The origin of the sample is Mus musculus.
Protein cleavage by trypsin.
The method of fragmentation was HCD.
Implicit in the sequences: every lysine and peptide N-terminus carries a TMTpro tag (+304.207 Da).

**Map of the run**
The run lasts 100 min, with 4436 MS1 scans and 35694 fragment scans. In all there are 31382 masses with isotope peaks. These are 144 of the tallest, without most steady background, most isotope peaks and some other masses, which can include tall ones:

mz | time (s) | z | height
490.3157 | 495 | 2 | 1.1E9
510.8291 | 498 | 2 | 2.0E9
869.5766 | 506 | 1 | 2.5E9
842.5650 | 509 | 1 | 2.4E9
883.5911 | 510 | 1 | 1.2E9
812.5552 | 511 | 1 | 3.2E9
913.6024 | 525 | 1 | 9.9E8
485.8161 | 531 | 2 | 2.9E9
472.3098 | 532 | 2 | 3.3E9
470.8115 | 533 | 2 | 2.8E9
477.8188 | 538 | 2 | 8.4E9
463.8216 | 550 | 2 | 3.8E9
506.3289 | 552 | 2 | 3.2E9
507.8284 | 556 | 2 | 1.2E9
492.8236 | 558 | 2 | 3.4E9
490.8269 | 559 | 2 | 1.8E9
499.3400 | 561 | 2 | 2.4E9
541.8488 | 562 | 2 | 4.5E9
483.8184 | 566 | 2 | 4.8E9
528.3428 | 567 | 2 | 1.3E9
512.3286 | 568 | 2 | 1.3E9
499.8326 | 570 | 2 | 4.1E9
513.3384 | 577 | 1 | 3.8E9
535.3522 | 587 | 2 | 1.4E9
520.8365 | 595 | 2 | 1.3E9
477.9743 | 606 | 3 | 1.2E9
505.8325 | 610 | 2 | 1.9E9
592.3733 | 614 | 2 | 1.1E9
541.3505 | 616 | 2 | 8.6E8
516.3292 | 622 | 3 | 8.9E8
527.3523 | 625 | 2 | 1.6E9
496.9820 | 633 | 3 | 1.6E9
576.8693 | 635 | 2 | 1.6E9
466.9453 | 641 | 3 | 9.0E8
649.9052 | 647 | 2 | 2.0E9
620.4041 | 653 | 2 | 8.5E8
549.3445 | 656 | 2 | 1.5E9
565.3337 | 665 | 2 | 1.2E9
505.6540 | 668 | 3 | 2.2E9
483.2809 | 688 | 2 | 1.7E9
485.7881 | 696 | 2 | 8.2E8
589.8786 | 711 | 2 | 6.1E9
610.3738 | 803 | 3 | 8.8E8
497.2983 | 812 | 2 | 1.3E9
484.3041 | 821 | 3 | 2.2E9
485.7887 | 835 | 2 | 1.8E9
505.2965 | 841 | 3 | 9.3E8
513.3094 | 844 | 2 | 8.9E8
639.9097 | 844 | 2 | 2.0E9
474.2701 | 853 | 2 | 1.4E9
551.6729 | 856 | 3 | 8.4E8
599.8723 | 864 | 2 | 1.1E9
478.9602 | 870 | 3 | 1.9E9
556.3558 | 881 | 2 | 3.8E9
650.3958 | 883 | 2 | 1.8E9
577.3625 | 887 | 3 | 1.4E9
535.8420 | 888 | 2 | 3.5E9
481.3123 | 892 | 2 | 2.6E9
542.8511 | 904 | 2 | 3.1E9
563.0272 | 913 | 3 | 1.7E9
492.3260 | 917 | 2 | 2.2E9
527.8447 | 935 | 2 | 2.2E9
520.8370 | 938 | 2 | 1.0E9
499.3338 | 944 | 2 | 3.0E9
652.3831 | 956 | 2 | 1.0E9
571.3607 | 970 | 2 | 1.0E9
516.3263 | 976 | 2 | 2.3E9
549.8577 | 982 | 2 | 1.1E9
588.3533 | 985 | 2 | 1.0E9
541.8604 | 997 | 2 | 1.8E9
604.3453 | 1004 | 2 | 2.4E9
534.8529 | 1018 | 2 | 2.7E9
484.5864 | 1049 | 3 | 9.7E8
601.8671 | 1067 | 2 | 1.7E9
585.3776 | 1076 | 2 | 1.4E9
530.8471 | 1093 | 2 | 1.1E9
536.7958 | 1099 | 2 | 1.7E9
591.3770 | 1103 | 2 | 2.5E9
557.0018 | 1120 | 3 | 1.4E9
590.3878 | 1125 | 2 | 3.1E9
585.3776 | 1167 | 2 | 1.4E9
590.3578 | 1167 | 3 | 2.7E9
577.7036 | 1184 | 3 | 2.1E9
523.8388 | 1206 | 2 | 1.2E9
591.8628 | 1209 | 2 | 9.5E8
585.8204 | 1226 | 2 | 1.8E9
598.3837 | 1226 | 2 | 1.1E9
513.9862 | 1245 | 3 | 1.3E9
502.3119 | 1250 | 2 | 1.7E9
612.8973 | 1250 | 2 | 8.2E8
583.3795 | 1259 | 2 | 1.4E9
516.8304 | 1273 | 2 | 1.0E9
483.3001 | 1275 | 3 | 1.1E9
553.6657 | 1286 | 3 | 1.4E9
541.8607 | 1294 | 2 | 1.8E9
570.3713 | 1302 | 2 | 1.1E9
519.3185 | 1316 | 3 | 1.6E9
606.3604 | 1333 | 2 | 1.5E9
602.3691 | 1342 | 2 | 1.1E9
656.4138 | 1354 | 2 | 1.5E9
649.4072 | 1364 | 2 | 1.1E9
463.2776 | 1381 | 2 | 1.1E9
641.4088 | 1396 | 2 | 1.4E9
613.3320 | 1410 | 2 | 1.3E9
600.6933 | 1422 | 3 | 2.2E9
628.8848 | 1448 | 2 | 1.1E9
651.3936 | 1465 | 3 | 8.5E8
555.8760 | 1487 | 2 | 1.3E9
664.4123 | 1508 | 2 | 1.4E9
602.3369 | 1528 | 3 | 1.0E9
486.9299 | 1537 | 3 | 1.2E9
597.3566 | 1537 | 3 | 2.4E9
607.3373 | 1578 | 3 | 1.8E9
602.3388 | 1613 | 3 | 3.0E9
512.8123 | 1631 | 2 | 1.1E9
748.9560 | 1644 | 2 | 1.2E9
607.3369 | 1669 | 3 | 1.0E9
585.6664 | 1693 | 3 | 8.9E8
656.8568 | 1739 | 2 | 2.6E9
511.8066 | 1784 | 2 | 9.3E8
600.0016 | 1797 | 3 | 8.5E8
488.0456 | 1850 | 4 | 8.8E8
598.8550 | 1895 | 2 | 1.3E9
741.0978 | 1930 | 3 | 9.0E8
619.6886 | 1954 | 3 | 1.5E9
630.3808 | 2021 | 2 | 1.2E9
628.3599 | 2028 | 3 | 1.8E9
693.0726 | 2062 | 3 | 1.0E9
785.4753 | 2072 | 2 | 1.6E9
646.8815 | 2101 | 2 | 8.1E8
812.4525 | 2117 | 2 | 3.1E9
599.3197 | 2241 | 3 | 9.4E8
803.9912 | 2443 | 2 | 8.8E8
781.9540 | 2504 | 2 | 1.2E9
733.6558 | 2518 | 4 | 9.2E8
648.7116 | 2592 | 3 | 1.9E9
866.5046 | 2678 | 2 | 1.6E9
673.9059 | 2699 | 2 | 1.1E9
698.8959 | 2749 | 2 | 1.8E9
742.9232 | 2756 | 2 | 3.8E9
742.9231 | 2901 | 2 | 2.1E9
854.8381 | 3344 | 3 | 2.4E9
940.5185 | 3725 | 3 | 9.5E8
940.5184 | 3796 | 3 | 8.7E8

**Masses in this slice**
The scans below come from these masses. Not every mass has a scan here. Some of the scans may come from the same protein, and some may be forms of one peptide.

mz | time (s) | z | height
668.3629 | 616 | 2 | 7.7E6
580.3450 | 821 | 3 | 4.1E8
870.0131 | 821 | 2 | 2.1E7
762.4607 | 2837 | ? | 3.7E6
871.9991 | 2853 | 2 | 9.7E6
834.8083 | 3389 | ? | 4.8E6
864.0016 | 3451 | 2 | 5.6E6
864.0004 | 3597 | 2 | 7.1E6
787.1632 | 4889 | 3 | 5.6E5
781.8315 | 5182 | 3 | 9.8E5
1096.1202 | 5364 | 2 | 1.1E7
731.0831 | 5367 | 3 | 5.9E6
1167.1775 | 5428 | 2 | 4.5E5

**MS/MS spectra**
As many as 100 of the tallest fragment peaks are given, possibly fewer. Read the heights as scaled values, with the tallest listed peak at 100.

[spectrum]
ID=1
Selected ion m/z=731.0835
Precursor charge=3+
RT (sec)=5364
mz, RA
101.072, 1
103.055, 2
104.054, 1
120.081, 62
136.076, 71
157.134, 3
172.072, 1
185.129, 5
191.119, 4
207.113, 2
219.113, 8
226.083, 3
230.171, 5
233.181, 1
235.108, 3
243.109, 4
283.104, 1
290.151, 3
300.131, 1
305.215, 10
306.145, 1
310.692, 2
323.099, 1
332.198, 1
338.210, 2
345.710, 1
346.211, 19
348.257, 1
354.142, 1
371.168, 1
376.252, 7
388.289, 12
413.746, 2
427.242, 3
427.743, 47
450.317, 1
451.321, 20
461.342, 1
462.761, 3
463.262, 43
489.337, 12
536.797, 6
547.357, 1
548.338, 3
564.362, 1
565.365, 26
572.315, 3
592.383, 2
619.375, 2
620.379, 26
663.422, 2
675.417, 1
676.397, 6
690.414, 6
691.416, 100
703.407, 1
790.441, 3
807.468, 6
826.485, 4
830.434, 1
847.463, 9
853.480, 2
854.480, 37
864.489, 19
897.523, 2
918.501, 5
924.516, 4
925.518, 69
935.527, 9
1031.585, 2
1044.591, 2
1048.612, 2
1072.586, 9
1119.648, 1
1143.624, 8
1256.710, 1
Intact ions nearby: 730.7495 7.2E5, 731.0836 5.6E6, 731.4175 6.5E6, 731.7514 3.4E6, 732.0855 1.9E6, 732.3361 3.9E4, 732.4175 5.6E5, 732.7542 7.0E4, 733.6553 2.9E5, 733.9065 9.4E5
Identified fragments: 451.321 -> y1+ +K, 565.365 -> y2+ +N, 807.468 -> y4+ +NQ, 864.489 -> y5+ +G, 935.527 -> y6+ +A, 1048.612 -> y7+ +L, 1119.648 -> y8+ +A, 376.252 -> b1+ +A, 489.337 -> b2+ +L, 620.379 -> b3+ +M, 691.416 -> b4+ +A, 854.480 -> b5+ +Y, 925.518 -> b6+ +A, 1072.586 -> b7+ +F, 1143.624 -> b8+ +A, 1256.710 -> b9+ +L, 547.357 -> y2-H2O+, 548.338 -> y2-NH3+, 675.417 -> y3-H2O+, 676.397 -> y3-NH3+, 790.441 -> y4-NH3+, 847.463 -> y5-NH3+, 918.501 -> y6-NH3+, 1031.585 -> y7-NH3+, 348.257 -> a1+, 461.342 -> a2+, 592.383 -> a3+, 663.422 -> a4+, 826.485 -> a5+, 897.523 -> a6+, 1044.591 -> a7+, 157.134 -> AL-CO internal, 172.072 -> GN internal, 185.129 -> AL internal, 191.119 -> AF-CO internal, 207.113 -> AY-CO internal, 219.113 -> AF internal, 235.108 -> AY internal, 243.109 -> NQ internal, 290.151 -> AFA internal, 300.131 -> GNQ internal, 306.145 -> AYA internal, 332.198 -> FAL internal, 371.168 -> AGNQ internal, 101.072 -> imm. Q, 104.054 -> imm. M, 120.081 -> imm. F, 136.076 -> imm. Y, 305.215 -> tag ion
Proposed peptides:
1. ALMAYAFALAGNQNK [high]
Source protein: Murinoglobulin-1 (Mug1, P28665)

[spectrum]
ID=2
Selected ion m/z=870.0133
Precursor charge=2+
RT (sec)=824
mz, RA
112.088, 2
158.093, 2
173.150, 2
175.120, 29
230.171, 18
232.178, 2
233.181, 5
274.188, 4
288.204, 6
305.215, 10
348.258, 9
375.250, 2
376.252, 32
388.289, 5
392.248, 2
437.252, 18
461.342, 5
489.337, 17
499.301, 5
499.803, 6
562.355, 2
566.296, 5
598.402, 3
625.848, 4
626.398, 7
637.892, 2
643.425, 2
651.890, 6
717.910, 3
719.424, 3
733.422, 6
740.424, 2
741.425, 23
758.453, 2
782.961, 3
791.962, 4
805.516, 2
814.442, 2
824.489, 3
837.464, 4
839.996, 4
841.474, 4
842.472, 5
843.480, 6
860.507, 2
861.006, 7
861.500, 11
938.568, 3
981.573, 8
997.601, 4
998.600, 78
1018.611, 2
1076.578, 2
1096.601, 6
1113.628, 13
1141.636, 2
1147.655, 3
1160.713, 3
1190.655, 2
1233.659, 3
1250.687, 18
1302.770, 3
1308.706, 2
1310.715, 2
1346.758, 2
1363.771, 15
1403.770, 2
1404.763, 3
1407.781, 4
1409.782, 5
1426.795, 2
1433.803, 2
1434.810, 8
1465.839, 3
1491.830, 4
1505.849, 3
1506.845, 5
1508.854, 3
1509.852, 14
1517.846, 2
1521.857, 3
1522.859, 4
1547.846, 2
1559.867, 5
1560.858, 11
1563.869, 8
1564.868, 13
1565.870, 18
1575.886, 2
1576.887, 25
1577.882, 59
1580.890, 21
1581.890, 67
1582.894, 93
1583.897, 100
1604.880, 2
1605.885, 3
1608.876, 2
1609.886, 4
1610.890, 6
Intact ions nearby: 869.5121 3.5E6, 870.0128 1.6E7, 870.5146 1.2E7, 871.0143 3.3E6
Identified fragments: 175.120 -> y1+ +R, 274.188 -> y2+ +V, 437.252 -> y3+ +Y, 566.296 -> y4+ +E, 998.600 -> y5+ +K, 499.803 -> y5++, 1113.628 -> y6+ +D, 1250.687 -> y7+ +H, 625.848 -> y7++, 1363.771 -> y8+ +I, 376.252 -> b1+ +A, 489.337 -> b2+ +I, 626.398 -> b3+ +H, 741.425 -> b4+ +D, 1302.770 -> b6+ +KE, 651.890 -> b6++, 1465.839 -> b7+ +Y, 733.422 -> b7++, 782.961 -> b8++ +V, 158.093 -> y1-NH3+, 981.573 -> y5-NH3+, 1096.601 -> y6-NH3+, 1233.659 -> y7-NH3+, 348.258 -> a1+, 461.342 -> a2+, 598.402 -> a3+, 861.006 -> p-H2O++, 861.500 -> p-NH3++, 814.442 -> HDKE internal, 824.489 -> KEYV internal, 112.088 -> imm. R-NH3, 305.215 -> tag ion
Proposed peptides:
1. AIHDKEYVR [high]
Source protein: Alpha-aminoadipic semialdehyde synthase, mitochondrial (Aass, Q99K67)

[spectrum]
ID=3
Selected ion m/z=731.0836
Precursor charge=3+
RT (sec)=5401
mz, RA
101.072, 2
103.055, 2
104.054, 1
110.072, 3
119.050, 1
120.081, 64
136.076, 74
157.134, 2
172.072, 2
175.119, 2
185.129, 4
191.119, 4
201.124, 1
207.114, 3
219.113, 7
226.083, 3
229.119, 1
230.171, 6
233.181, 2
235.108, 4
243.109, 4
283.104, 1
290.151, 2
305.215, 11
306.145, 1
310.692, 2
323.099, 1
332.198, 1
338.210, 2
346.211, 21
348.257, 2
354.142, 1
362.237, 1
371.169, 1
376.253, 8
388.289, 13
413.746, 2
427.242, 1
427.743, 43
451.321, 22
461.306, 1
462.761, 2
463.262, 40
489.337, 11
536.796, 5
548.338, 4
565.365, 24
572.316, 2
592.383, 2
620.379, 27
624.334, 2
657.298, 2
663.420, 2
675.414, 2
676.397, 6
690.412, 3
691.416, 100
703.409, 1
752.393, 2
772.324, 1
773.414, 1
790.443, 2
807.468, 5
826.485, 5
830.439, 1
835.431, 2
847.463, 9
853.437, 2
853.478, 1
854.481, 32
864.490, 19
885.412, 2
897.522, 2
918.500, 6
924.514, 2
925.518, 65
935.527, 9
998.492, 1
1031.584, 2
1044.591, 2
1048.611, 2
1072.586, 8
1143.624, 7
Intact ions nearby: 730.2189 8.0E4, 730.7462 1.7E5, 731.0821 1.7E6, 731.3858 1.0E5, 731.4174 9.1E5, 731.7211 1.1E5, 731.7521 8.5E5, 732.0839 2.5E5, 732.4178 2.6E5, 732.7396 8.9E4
The same precursor as scan 1. The peaks in common include that scan's b7+, b8+, y1+, y2+, y4+, y5+, y6+ and y7+.
Identified fragments: 451.321 -> y1+ +K, 565.365 -> y2+ +N, 807.468 -> y4+ +NQ, 864.490 -> y5+ +G, 935.527 -> y6+ +A, 1048.611 -> y7+ +L, 376.253 -> b1+ +A, 489.337 -> b2+ +L, 620.379 -> b3+ +M, 691.416 -> b4+ +A, 854.481 -> b5+ +Y, 925.518 -> b6+ +A, 1072.586 -> b7+ +F, 1143.624 -> b8+ +A, 548.338 -> y2-NH3+, 675.414 -> y3-H2O+, 676.397 -> y3-NH3+, 790.443 -> y4-NH3+, 847.463 -> y5-NH3+, 918.500 -> y6-NH3+, 1031.584 -> y7-NH3+, 348.257 -> a1+, 592.383 -> a3+, 663.420 -> a4+, 826.485 -> a5+, 897.522 -> a6+, 1044.591 -> a7+, 157.134 -> AL-CO internal, 172.072 -> GN internal, 185.129 -> AL internal, 191.119 -> AF-CO internal, 207.114 -> AY-CO internal, 219.113 -> AF internal, 235.108 -> AY internal, 243.109 -> NQ internal, 290.151 -> AFA internal, 306.145 -> AYA internal, 332.198 -> FAL internal, 371.169 -> AGNQ internal, 101.072 -> imm. Q, 104.054 -> imm. M, 120.081 -> imm. F, 136.076 -> imm. Y, 305.215 -> tag ion
Proposed peptides:
1. ALMAYAFALAGNQNK [high]
Source protein: Murinoglobulin-1 (Mug1, P28665)

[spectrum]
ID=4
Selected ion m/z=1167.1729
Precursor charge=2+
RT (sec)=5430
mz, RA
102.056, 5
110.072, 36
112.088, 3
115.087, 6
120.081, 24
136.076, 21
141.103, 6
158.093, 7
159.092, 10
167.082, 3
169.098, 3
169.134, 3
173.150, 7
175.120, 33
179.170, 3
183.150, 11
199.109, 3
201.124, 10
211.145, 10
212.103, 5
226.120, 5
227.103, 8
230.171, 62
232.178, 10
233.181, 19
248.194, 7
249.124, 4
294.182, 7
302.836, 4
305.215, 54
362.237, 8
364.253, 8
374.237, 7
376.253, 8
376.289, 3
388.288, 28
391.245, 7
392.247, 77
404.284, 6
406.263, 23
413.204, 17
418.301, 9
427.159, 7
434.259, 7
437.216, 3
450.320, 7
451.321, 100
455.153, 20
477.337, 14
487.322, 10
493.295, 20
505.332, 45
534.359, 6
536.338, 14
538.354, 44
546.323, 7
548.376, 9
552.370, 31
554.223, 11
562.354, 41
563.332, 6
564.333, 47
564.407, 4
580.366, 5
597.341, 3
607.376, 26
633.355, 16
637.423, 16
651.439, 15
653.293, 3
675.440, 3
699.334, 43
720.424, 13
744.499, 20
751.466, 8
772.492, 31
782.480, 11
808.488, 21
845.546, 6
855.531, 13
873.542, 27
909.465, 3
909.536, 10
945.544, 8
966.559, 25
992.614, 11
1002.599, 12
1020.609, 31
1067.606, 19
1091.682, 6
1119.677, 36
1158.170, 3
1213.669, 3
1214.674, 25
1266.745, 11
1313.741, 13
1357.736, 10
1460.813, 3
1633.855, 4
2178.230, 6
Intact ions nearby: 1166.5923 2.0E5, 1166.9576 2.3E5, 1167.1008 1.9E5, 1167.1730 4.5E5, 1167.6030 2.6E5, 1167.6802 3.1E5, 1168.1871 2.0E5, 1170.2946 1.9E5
Identified fragments: 451.321 -> y1+ +K, 538.354 -> y2+ +S, 637.423 -> y3+ +V, 751.466 -> y4+ +N, 808.488 -> y5+ +G, 909.536 -> y6+ +T, 966.559 -> y7+ +G, 1067.606 -> y8+ +T, 1214.674 -> y9+ +F, 1313.741 -> y10+ +V, 1460.813 -> y11+ +F, 392.247 -> b1+ +S, 505.332 -> b2+ +I, 562.354 -> b3+ +G, 772.492 -> b5+ +PL, 873.542 -> b6+ +T, 1020.609 -> b7+ +F, 1119.677 -> b8+ +V, 1266.745 -> b9+ +F, 487.322 -> b2-H2O+, 855.531 -> b6-H2O+, 1002.599 -> b7-H2O+, 364.253 -> a1+, 477.337 -> a2+, 534.359 -> a3+, 744.499 -> a5+, 845.546 -> a6+, 992.614 -> a7+, 1091.682 -> a8+, 1158.170 -> p-H2O++, 183.150 -> PL-CO internal, 211.145 -> PL internal, 249.124 -> TF internal, 120.081 -> imm. F, 305.215 -> tag ion
Proposed peptides:
1. SIGPLTFVFTGTGNVSK [high]
Source protein: Alpha-aminoadipic semialdehyde synthase, mitochondrial (Aass, Q99K67)

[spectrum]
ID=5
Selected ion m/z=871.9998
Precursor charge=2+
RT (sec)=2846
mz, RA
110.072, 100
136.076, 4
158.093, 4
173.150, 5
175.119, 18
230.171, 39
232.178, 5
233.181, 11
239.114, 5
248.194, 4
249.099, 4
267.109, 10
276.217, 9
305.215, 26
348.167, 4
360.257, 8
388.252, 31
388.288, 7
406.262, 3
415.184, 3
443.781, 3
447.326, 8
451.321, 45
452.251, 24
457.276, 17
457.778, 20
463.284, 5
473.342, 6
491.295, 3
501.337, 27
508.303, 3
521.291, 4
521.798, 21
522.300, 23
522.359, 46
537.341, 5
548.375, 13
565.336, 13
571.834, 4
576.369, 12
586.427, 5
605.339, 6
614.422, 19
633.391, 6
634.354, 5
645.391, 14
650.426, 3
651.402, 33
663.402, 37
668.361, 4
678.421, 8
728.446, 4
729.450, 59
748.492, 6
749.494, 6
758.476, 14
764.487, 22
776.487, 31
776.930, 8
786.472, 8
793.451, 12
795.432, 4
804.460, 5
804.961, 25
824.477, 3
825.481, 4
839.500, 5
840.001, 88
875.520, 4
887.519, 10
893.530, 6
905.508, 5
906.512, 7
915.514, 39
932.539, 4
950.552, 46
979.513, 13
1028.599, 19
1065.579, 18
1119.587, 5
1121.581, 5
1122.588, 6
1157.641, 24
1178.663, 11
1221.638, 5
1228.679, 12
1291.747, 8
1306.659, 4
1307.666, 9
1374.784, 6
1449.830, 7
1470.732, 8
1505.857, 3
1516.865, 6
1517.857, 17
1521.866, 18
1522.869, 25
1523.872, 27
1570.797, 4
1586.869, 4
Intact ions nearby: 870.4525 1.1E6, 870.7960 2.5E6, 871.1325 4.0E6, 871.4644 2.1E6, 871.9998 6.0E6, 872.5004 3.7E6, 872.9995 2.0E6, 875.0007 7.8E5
Identified fragments: 451.321 -> y1+ +K, 522.359 -> y2+ +A, 651.402 -> y3+ +E, 764.487 -> y4+ +I, 893.530 -> y5+ +E, 950.552 -> y6+ +G, 1065.579 -> y7+ +D, 1178.663 -> y8+ +L, 1291.747 -> y9+ +L, 452.251 -> b1+ +M[+15.9949], 565.336 -> b2+ +L, 678.421 -> b3+ +L, 793.451 -> b4+ +D, 979.513 -> b6+ +GE, 1221.638 -> b8+ +IE, 633.391 -> y3-H2O+, 875.520 -> y5-H2O+, 932.539 -> y6-H2O+, 501.337 -> b2-CH4SO+, 614.422 -> b3-CH4SO+, 729.450 -> b4-CH4SO+, 786.472 -> b5-CH4SO+, 915.514 -> b6-CH4SO+, 1028.599 -> b7-CH4SO+, 1157.641 -> b8-CH4SO+, 1228.679 -> b9-CH4SO+, 537.341 -> a2+, 650.426 -> a3+, 840.001 -> p-CH4SO++, 415.184 -> LDGE internal, 305.215 -> tag ion
Proposed peptides:
1. M[+15.9949]LLDGEIEAK [high]
Source protein: Alpha-aminoadipic semialdehyde synthase, mitochondrial (Aass, Q99K67)
Likely interfering peptide: TGLSIHEVYGQSETGISSATLR, charge 3, m/z 870.80; its peaks: 175.119 -> y1+, 463.284 -> b2+, 576.369 -> b3+, 634.354 -> y6+, 663.402 -> b4+, 776.487 -> b5+, 804.460 -> y8+, 905.508 -> y9+, 1121.581 -> y11+, 1306.659 -> y13+

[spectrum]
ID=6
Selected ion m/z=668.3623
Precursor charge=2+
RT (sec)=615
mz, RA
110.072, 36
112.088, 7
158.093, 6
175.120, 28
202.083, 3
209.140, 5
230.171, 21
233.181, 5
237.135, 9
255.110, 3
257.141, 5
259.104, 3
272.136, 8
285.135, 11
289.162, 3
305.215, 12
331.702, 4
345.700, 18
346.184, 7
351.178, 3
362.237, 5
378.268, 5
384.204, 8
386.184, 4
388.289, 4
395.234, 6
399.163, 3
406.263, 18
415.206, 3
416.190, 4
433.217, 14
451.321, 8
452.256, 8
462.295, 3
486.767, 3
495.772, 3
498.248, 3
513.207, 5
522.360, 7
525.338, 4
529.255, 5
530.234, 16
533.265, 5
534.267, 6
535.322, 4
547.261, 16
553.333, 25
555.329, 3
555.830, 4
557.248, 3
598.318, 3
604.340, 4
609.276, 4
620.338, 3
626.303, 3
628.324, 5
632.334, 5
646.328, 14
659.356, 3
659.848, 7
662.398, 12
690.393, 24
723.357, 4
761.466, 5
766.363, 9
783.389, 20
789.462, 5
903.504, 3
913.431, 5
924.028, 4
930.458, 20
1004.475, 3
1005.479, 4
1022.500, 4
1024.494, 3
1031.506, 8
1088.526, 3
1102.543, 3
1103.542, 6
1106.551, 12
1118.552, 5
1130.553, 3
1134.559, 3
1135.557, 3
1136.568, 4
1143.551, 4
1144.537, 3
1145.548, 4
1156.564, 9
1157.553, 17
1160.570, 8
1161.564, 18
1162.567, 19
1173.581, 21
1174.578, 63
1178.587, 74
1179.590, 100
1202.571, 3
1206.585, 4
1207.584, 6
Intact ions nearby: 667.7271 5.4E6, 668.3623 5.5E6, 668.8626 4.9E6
Identified fragments: 175.120 -> y1+ +R, 289.162 -> y2+ +N, 346.184 -> y3+ +G, 433.217 -> y4+ +S, 547.261 -> y5+ +N, 646.328 -> y6+ +V, 783.389 -> y7+ +H, 930.458 -> y8+ +F, 406.263 -> b1+ +T, 553.333 -> b2+ +F, 690.393 -> b3+ +H, 789.462 -> b4+ +V, 395.234 -> b4++, 903.504 -> b5+ +N, 452.256 -> b5++, 495.772 -> b6++ +S, 158.093 -> y1-NH3+, 272.136 -> y2-NH3+, 415.206 -> y4-H2O+, 416.190 -> y4-NH3+, 529.255 -> y5-H2O+, 530.234 -> y5-NH3+, 628.324 -> y6-H2O+, 766.363 -> y7-NH3+, 913.431 -> y8-NH3+, 535.322 -> b2-H2O+, 486.767 -> b6-H2O++, 378.268 -> a1+, 525.338 -> a2+, 662.398 -> a3+, 761.466 -> a4+, 659.356 -> p-H2O++, 659.848 -> p-NH3++, 259.104 -> NSG internal, 351.178 -> HVN internal, 384.204 -> FHV internal, 498.248 -> FHVN internal, 110.072 -> imm. H, 112.088 -> imm. R-NH3, 305.215 -> tag ion
Proposed peptides:
1. TFHVNSGNR [high]
Source protein: Pregnancy zone protein (Pzp, Q61838)

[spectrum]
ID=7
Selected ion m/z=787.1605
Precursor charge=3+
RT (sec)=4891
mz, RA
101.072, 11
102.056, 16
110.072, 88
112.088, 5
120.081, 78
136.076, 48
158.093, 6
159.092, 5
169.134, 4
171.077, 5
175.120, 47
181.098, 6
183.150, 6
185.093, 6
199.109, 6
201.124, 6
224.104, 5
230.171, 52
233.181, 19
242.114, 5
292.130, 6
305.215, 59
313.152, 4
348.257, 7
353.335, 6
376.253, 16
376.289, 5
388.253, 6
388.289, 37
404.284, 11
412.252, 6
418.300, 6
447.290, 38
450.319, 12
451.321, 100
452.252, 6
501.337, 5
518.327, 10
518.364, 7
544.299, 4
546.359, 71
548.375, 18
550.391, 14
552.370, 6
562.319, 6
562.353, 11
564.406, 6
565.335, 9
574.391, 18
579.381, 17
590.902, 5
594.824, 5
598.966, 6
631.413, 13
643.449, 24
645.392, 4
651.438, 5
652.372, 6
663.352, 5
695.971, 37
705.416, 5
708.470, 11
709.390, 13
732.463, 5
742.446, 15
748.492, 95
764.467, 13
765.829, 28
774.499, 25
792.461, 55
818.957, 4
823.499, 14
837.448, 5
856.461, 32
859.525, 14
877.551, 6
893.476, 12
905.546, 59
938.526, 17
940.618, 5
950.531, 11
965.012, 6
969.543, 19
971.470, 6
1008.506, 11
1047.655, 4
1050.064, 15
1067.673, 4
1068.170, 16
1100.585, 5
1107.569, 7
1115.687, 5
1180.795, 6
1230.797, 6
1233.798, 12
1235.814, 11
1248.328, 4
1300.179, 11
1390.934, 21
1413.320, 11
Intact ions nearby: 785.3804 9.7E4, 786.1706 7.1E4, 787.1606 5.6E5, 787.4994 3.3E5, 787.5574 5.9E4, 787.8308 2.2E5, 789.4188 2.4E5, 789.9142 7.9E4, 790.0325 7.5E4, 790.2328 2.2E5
Identified fragments: 451.321 -> y1+ +K, 550.391 -> y2+ +V, 651.438 -> y3+ +T, 748.492 -> y4+ +P, 1180.795 -> y5+ +K, 590.902 -> y5++, 1390.934 -> y7+ +PL, 695.971 -> y7++, 452.252 -> b1+ +M[+15.9949], 565.335 -> b2+ +L, 652.372 -> b3+ +S, 709.390 -> b4+ +G, 856.461 -> b5+ +F, 969.543 -> b6+ +I, 905.546 -> b11++, 501.337 -> b2-CH4SO+, 645.392 -> b4-CH4SO+, 792.461 -> b5-CH4SO+, 1115.687 -> b8-CH4SO+, 765.829 -> p-CH4SO+++, 292.130 -> SGF internal, 631.413 -> KPT internal, 643.449 -> PLK internal, 940.618 -> PLKPTV internal, 120.081 -> imm. F, 305.215 -> tag ion
Proposed peptides:
1. M[+15.9949]LSGFIPLKPTVK [high]
Source protein: Murinoglobulin-1 (Mug1, P28665) (or a close relative)

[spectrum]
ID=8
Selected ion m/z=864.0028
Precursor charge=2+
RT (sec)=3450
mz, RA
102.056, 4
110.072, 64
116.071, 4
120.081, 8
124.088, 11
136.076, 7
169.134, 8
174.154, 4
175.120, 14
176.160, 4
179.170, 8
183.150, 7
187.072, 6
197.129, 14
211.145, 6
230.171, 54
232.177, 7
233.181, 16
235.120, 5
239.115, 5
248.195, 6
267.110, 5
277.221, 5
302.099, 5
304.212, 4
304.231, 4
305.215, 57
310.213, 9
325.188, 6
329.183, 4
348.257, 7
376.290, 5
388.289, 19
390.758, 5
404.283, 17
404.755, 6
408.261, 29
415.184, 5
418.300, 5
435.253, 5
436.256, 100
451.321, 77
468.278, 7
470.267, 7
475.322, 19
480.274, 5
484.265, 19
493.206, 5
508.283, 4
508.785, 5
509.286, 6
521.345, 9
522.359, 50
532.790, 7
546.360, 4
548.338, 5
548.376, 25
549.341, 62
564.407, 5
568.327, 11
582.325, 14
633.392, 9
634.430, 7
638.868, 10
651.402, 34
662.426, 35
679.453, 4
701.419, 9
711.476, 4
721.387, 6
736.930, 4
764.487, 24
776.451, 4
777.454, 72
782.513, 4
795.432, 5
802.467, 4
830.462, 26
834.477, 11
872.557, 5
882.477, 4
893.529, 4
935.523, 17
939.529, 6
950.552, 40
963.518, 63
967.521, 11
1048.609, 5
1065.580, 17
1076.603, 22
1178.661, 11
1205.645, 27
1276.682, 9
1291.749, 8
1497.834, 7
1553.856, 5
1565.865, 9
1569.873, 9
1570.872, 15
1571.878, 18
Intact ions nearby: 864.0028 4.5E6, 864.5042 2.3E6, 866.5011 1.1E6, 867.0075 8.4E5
Compared with scan 5, the neutral mass is about 15.99 Da lighter. Shared peaks include scan 5's y2+, y3+, y4+, y5+, y6+, y7+, y8+ and y9+. Moved by the same mass: scan 5's b1+ to 436.256, b2+ to 549.341, b3+ to 662.426, b4+ to 777.454, b6+ to 963.518.
Identified fragments: 451.321 -> y1+ +K, 522.359 -> y2+ +A, 651.402 -> y3+ +E, 764.487 -> y4+ +I, 893.529 -> y5+ +E, 950.552 -> y6+ +G, 1065.580 -> y7+ +D, 1178.661 -> y8+ +L, 1291.749 -> y9+ +L, 436.256 -> b1+ +M, 549.341 -> b2+ +L, 662.426 -> b3+ +L, 777.454 -> b4+ +D, 834.477 -> b5+ +G, 963.518 -> b6+ +E, 1076.603 -> b7+ +I, 1205.645 -> b8+ +E, 1276.682 -> b9+ +A, 633.392 -> y3-H2O+, 408.261 -> a1+, 521.345 -> a2+, 634.430 -> a3+, 935.523 -> a6+, 1048.609 -> a7+, 187.072 -> GE internal, 302.099 -> DGE internal, 415.184 -> LDGE internal, 102.056 -> imm. E, 305.215 -> tag ion
Proposed peptides:
1. MLLDGEIEAK [high]
Source protein: Alpha-aminoadipic semialdehyde synthase, mitochondrial (Aass, Q99K67)

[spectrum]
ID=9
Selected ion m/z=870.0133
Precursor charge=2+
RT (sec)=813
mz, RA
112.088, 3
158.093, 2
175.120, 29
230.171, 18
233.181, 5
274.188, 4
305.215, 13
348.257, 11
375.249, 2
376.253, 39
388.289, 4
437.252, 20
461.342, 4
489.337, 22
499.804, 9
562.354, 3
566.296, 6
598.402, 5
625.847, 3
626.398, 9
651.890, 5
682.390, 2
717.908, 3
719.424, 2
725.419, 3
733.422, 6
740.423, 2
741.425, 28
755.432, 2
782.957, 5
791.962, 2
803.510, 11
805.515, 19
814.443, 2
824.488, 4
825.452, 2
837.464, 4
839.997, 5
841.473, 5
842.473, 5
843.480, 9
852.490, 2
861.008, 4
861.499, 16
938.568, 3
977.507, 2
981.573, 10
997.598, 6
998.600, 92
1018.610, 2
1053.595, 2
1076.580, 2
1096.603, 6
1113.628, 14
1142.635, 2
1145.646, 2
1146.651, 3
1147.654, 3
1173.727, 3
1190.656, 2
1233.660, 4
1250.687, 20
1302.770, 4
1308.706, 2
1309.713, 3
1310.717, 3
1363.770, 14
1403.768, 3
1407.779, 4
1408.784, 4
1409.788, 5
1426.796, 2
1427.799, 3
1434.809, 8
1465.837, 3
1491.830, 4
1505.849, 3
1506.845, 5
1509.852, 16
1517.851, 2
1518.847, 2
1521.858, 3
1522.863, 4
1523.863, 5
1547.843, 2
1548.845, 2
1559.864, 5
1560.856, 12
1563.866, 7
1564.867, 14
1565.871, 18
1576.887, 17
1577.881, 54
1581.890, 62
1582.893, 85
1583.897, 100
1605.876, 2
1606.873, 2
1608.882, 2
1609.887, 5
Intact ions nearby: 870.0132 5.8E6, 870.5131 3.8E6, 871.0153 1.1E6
The same precursor as scan 2 and at about the same time. The peaks in common include that scan's y3+, y4+, y5+, y5++, y6+, y7+, y7++ and y8+.
Identified fragments: 175.120 -> y1+ +R, 274.188 -> y2+ +V, 437.252 -> y3+ +Y, 566.296 -> y4+ +E, 998.600 -> y5+ +K, 499.804 -> y5++, 1113.628 -> y6+ +D, 1250.687 -> y7+ +H, 625.847 -> y7++, 1363.770 -> y8+ +I, 682.390 -> y8++, 376.253 -> b1+ +A, 489.337 -> b2+ +I, 626.398 -> b3+ +H, 741.425 -> b4+ +D, 1173.727 -> b5+ +K, 1302.770 -> b6+ +E, 651.890 -> b6++, 1465.837 -> b7+ +Y, 733.422 -> b7++, 782.957 -> b8++ +V, 158.093 -> y1-NH3+, 981.573 -> y5-NH3+, 1096.603 -> y6-NH3+, 1233.660 -> y7-NH3+, 348.257 -> a1+, 461.342 -> a2+, 598.402 -> a3+, 861.008 -> p-H2O++, 861.499 -> p-NH3++, 562.354 -> KE internal, 725.419 -> KEY internal, 814.443 -> HDKE internal, 824.488 -> KEYV internal, 112.088 -> imm. R-NH3, 305.215 -> tag ion
Proposed peptides:
1. AIHDKEYVR [high]
Source protein: Alpha-aminoadipic semialdehyde synthase, mitochondrial (Aass, Q99K67)

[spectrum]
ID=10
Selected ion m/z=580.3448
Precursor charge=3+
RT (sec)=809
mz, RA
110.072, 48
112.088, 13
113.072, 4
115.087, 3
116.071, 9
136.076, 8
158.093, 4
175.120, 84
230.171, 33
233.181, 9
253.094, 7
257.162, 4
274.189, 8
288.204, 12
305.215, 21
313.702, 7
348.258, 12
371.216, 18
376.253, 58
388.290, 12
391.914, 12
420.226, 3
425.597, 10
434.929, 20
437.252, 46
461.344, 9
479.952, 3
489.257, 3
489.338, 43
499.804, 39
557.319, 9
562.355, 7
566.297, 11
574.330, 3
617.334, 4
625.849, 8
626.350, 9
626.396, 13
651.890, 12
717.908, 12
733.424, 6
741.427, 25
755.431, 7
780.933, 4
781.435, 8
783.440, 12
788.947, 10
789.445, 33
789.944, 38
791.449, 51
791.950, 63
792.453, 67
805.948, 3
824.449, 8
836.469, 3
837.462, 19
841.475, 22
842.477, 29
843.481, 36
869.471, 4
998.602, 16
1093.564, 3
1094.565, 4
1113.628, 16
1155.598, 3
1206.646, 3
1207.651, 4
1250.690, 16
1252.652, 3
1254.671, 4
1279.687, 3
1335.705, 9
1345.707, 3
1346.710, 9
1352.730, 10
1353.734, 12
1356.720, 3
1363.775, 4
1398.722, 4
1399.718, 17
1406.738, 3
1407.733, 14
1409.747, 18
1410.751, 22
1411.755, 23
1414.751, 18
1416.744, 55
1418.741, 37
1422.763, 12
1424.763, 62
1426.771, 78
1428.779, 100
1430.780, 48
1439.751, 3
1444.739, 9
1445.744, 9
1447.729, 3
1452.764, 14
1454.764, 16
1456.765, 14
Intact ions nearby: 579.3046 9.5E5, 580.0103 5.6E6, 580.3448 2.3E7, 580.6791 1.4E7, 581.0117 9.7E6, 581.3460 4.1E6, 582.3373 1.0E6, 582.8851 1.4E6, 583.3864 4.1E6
The same neutral mass as scan 2, at another charge and at about the same time. The peaks in common include that scan's y3+, y4+, y5+, y5++, y6+, y7+, y7++ and y8+.
Identified fragments: 175.120 -> y1+ +R, 274.189 -> y2+ +V, 437.252 -> y3+ +Y, 566.297 -> y4+ +E, 998.602 -> y5+ +K, 499.804 -> y5++, 1113.628 -> y6+ +D, 557.319 -> y6++, 1250.690 -> y7+ +H, 625.849 -> y7++, 1363.775 -> y8+ +I, 376.253 -> b1+ +A, 489.338 -> b2+ +I, 626.396 -> b3+ +H, 313.702 -> b3++, 741.427 -> b4+ +D, 371.216 -> b4++, 651.890 -> b6++ +KE, 733.424 -> b7++ +Y, 158.093 -> y1-NH3+, 257.162 -> y2-NH3+, 420.226 -> y3-NH3+, 617.334 -> y7-NH3++, 348.258 -> a1+, 461.344 -> a2+, 110.072 -> imm. H, 112.088 -> imm. R-NH3, 136.076 -> imm. Y, 305.215 -> tag ion, 626.350 -> y7++ M+1
Proposed peptides:
1. AIHDKEYVR [high]
Source protein: Alpha-aminoadipic semialdehyde synthase, mitochondrial (Aass, Q99K67)

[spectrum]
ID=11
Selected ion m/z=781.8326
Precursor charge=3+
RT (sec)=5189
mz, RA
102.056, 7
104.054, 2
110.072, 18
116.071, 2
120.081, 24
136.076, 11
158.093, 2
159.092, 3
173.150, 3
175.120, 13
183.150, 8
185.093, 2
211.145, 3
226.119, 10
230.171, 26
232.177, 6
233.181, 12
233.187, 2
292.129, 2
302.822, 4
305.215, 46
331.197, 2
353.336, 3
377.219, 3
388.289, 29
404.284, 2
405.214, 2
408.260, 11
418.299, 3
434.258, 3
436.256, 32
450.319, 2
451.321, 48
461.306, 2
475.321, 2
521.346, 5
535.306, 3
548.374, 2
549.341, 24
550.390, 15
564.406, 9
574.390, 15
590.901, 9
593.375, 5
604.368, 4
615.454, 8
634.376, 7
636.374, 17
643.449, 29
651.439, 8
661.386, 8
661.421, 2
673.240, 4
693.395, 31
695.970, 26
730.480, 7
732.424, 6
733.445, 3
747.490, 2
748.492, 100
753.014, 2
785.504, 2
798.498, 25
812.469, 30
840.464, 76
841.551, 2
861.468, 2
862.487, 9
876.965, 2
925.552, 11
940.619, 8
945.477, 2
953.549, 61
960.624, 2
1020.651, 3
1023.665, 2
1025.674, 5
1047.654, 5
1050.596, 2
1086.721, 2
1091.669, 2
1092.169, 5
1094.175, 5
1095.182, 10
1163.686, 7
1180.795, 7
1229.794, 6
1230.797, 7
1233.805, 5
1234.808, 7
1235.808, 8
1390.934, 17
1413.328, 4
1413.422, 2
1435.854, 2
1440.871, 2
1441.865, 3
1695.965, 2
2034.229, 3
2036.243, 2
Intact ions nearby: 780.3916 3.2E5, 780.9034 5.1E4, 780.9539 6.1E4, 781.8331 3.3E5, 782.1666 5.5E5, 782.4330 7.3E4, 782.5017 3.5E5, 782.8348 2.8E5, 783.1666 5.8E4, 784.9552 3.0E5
Relative to scan 7, the neutral mass is about 15.98 Da lighter. Shared peaks include that scan's y1+, y2+, y3+, y4+, y5+, y5++, y7+ and y7++. Moved by the same mass: that scan's b2+ to 549.341, b3+ to 636.374, b4+ to 693.395, b5+ to 840.464, b6+ to 953.549.
Identified fragments: 451.321 -> y1+ +K, 550.390 -> y2+ +V, 651.439 -> y3+ +T, 748.492 -> y4+ +P, 1180.795 -> y5+ +K, 590.901 -> y5++, 1390.934 -> y7+ +PL, 695.970 -> y7++, 436.256 -> b1+ +M, 549.341 -> b2+ +L, 636.374 -> b3+ +S, 693.395 -> b4+ +G, 840.464 -> b5+ +F, 953.549 -> b6+ +I, 1050.596 -> b7+ +P, 1163.686 -> b8+ +L, 798.498 -> b9++ +K, 730.480 -> y4-H2O+, 408.260 -> a1+, 521.346 -> a2+, 812.469 -> a5+, 925.552 -> a6+, 183.150 -> IP-CO internal, 211.145 -> IP internal, 292.129 -> SGF internal, 405.214 -> LSGF internal, 643.449 -> PLK internal, 841.551 -> PLKPT internal, 940.619 -> PLKPTV internal, 104.054 -> imm. M, 120.081 -> imm. F, 305.215 -> tag ion
Proposed peptides:
1. MLSGFIPLKPTVK [high]
Source protein: Murinoglobulin-1 (Mug1, P28665) (or a close relative)

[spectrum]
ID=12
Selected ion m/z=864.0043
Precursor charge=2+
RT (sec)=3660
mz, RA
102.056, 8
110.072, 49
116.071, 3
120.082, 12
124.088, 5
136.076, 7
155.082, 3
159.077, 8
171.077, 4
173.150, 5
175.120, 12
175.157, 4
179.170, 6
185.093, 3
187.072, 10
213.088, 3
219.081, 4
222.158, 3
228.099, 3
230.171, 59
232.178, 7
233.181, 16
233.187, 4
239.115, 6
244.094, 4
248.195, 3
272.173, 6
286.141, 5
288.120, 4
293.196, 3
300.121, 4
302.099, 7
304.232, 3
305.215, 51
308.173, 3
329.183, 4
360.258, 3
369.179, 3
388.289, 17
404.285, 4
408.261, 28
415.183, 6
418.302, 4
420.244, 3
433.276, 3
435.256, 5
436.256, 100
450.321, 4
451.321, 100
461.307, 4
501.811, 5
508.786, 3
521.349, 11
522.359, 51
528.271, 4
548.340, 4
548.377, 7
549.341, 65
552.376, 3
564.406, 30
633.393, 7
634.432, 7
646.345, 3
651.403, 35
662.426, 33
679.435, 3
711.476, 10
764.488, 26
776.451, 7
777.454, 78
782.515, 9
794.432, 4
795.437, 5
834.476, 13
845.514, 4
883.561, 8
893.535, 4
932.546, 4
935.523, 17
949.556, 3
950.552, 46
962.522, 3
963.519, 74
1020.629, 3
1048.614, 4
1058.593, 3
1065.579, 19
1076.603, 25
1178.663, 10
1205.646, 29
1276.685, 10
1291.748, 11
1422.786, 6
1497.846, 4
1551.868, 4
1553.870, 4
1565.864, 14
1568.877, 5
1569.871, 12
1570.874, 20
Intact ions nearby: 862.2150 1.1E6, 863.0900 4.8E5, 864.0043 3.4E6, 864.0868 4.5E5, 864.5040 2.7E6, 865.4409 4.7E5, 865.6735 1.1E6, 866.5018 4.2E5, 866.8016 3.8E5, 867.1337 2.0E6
The same precursor as scan 8, but 3 min later. Recurring here: that scan's y2+, y3+, y4+, y5+, y6+, y7+, y8+ and y9+.
Identified fragments: 451.321 -> y1+ +K, 522.359 -> y2+ +A, 651.403 -> y3+ +E, 764.488 -> y4+ +I, 893.535 -> y5+ +E, 950.552 -> y6+ +G, 1065.579 -> y7+ +D, 1178.663 -> y8+ +L, 1291.748 -> y9+ +L, 436.256 -> b1+ +M, 549.341 -> b2+ +L, 662.426 -> b3+ +L, 777.454 -> b4+ +D, 834.476 -> b5+ +G, 963.519 -> b6+ +E, 1076.603 -> b7+ +I, 1205.646 -> b8+ +E, 1276.685 -> b9+ +A, 633.393 -> y3-H2O+, 932.546 -> y6-H2O+, 1058.593 -> b7-H2O+, 408.261 -> a1+, 521.349 -> a2+, 634.432 -> a3+, 935.523 -> a6+, 1048.614 -> a7+, 159.077 -> GE-CO internal, 187.072 -> GE internal, 286.141 -> LDG internal, 302.099 -> DGE internal, 415.183 -> LDGE internal, 102.056 -> imm. E, 305.215 -> tag ion
Proposed peptides:
1. MLLDGEIEAK [high]
Source protein: Alpha-aminoadipic semialdehyde synthase, mitochondrial (Aass, Q99K67)

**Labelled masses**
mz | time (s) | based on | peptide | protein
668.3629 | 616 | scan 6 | TFHVNSGNR | Pzp
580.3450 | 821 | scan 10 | AIHDKEYVR | Aass
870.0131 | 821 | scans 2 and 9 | AIHDKEYVR | Aass
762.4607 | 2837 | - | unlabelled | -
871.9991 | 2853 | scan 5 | M[+15.9949]LLDGEIEAK | Aass
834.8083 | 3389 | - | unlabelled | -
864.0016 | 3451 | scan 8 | MLLDGEIEAK | Aass
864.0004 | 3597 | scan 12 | MLLDGEIEAK | Aass
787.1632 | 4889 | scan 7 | M[+15.9949]LSGFIPLKPTVK | Mug1 (or a close relative)
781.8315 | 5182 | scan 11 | MLSGFIPLKPTVK | Mug1 (or a close relative)
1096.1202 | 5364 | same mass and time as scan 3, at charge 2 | ALMAYAFALAGNQNK | Mug1
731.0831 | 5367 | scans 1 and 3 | ALMAYAFALAGNQNK | Mug1
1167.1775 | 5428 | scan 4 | SIGPLTFVFTGTGNVSK | Aass

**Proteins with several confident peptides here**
- Scans 1, 3, 7 and 11: 2 peptides of Murinoglobulin-1 (Mug1, P28665). These scans cover residues 1150-1164 and 1387-1399 of its 1476 residues. 1 of the peptides could also come from a close relative.
- Scans 2, 4, 5, 8, 9, 10 and 12: 3 peptides of Alpha-aminoadipic semialdehyde synthase, mitochondrial (Aass, Q99K67). These scans cover residues 66-74, 213-229 and 884-893 of its 926 residues.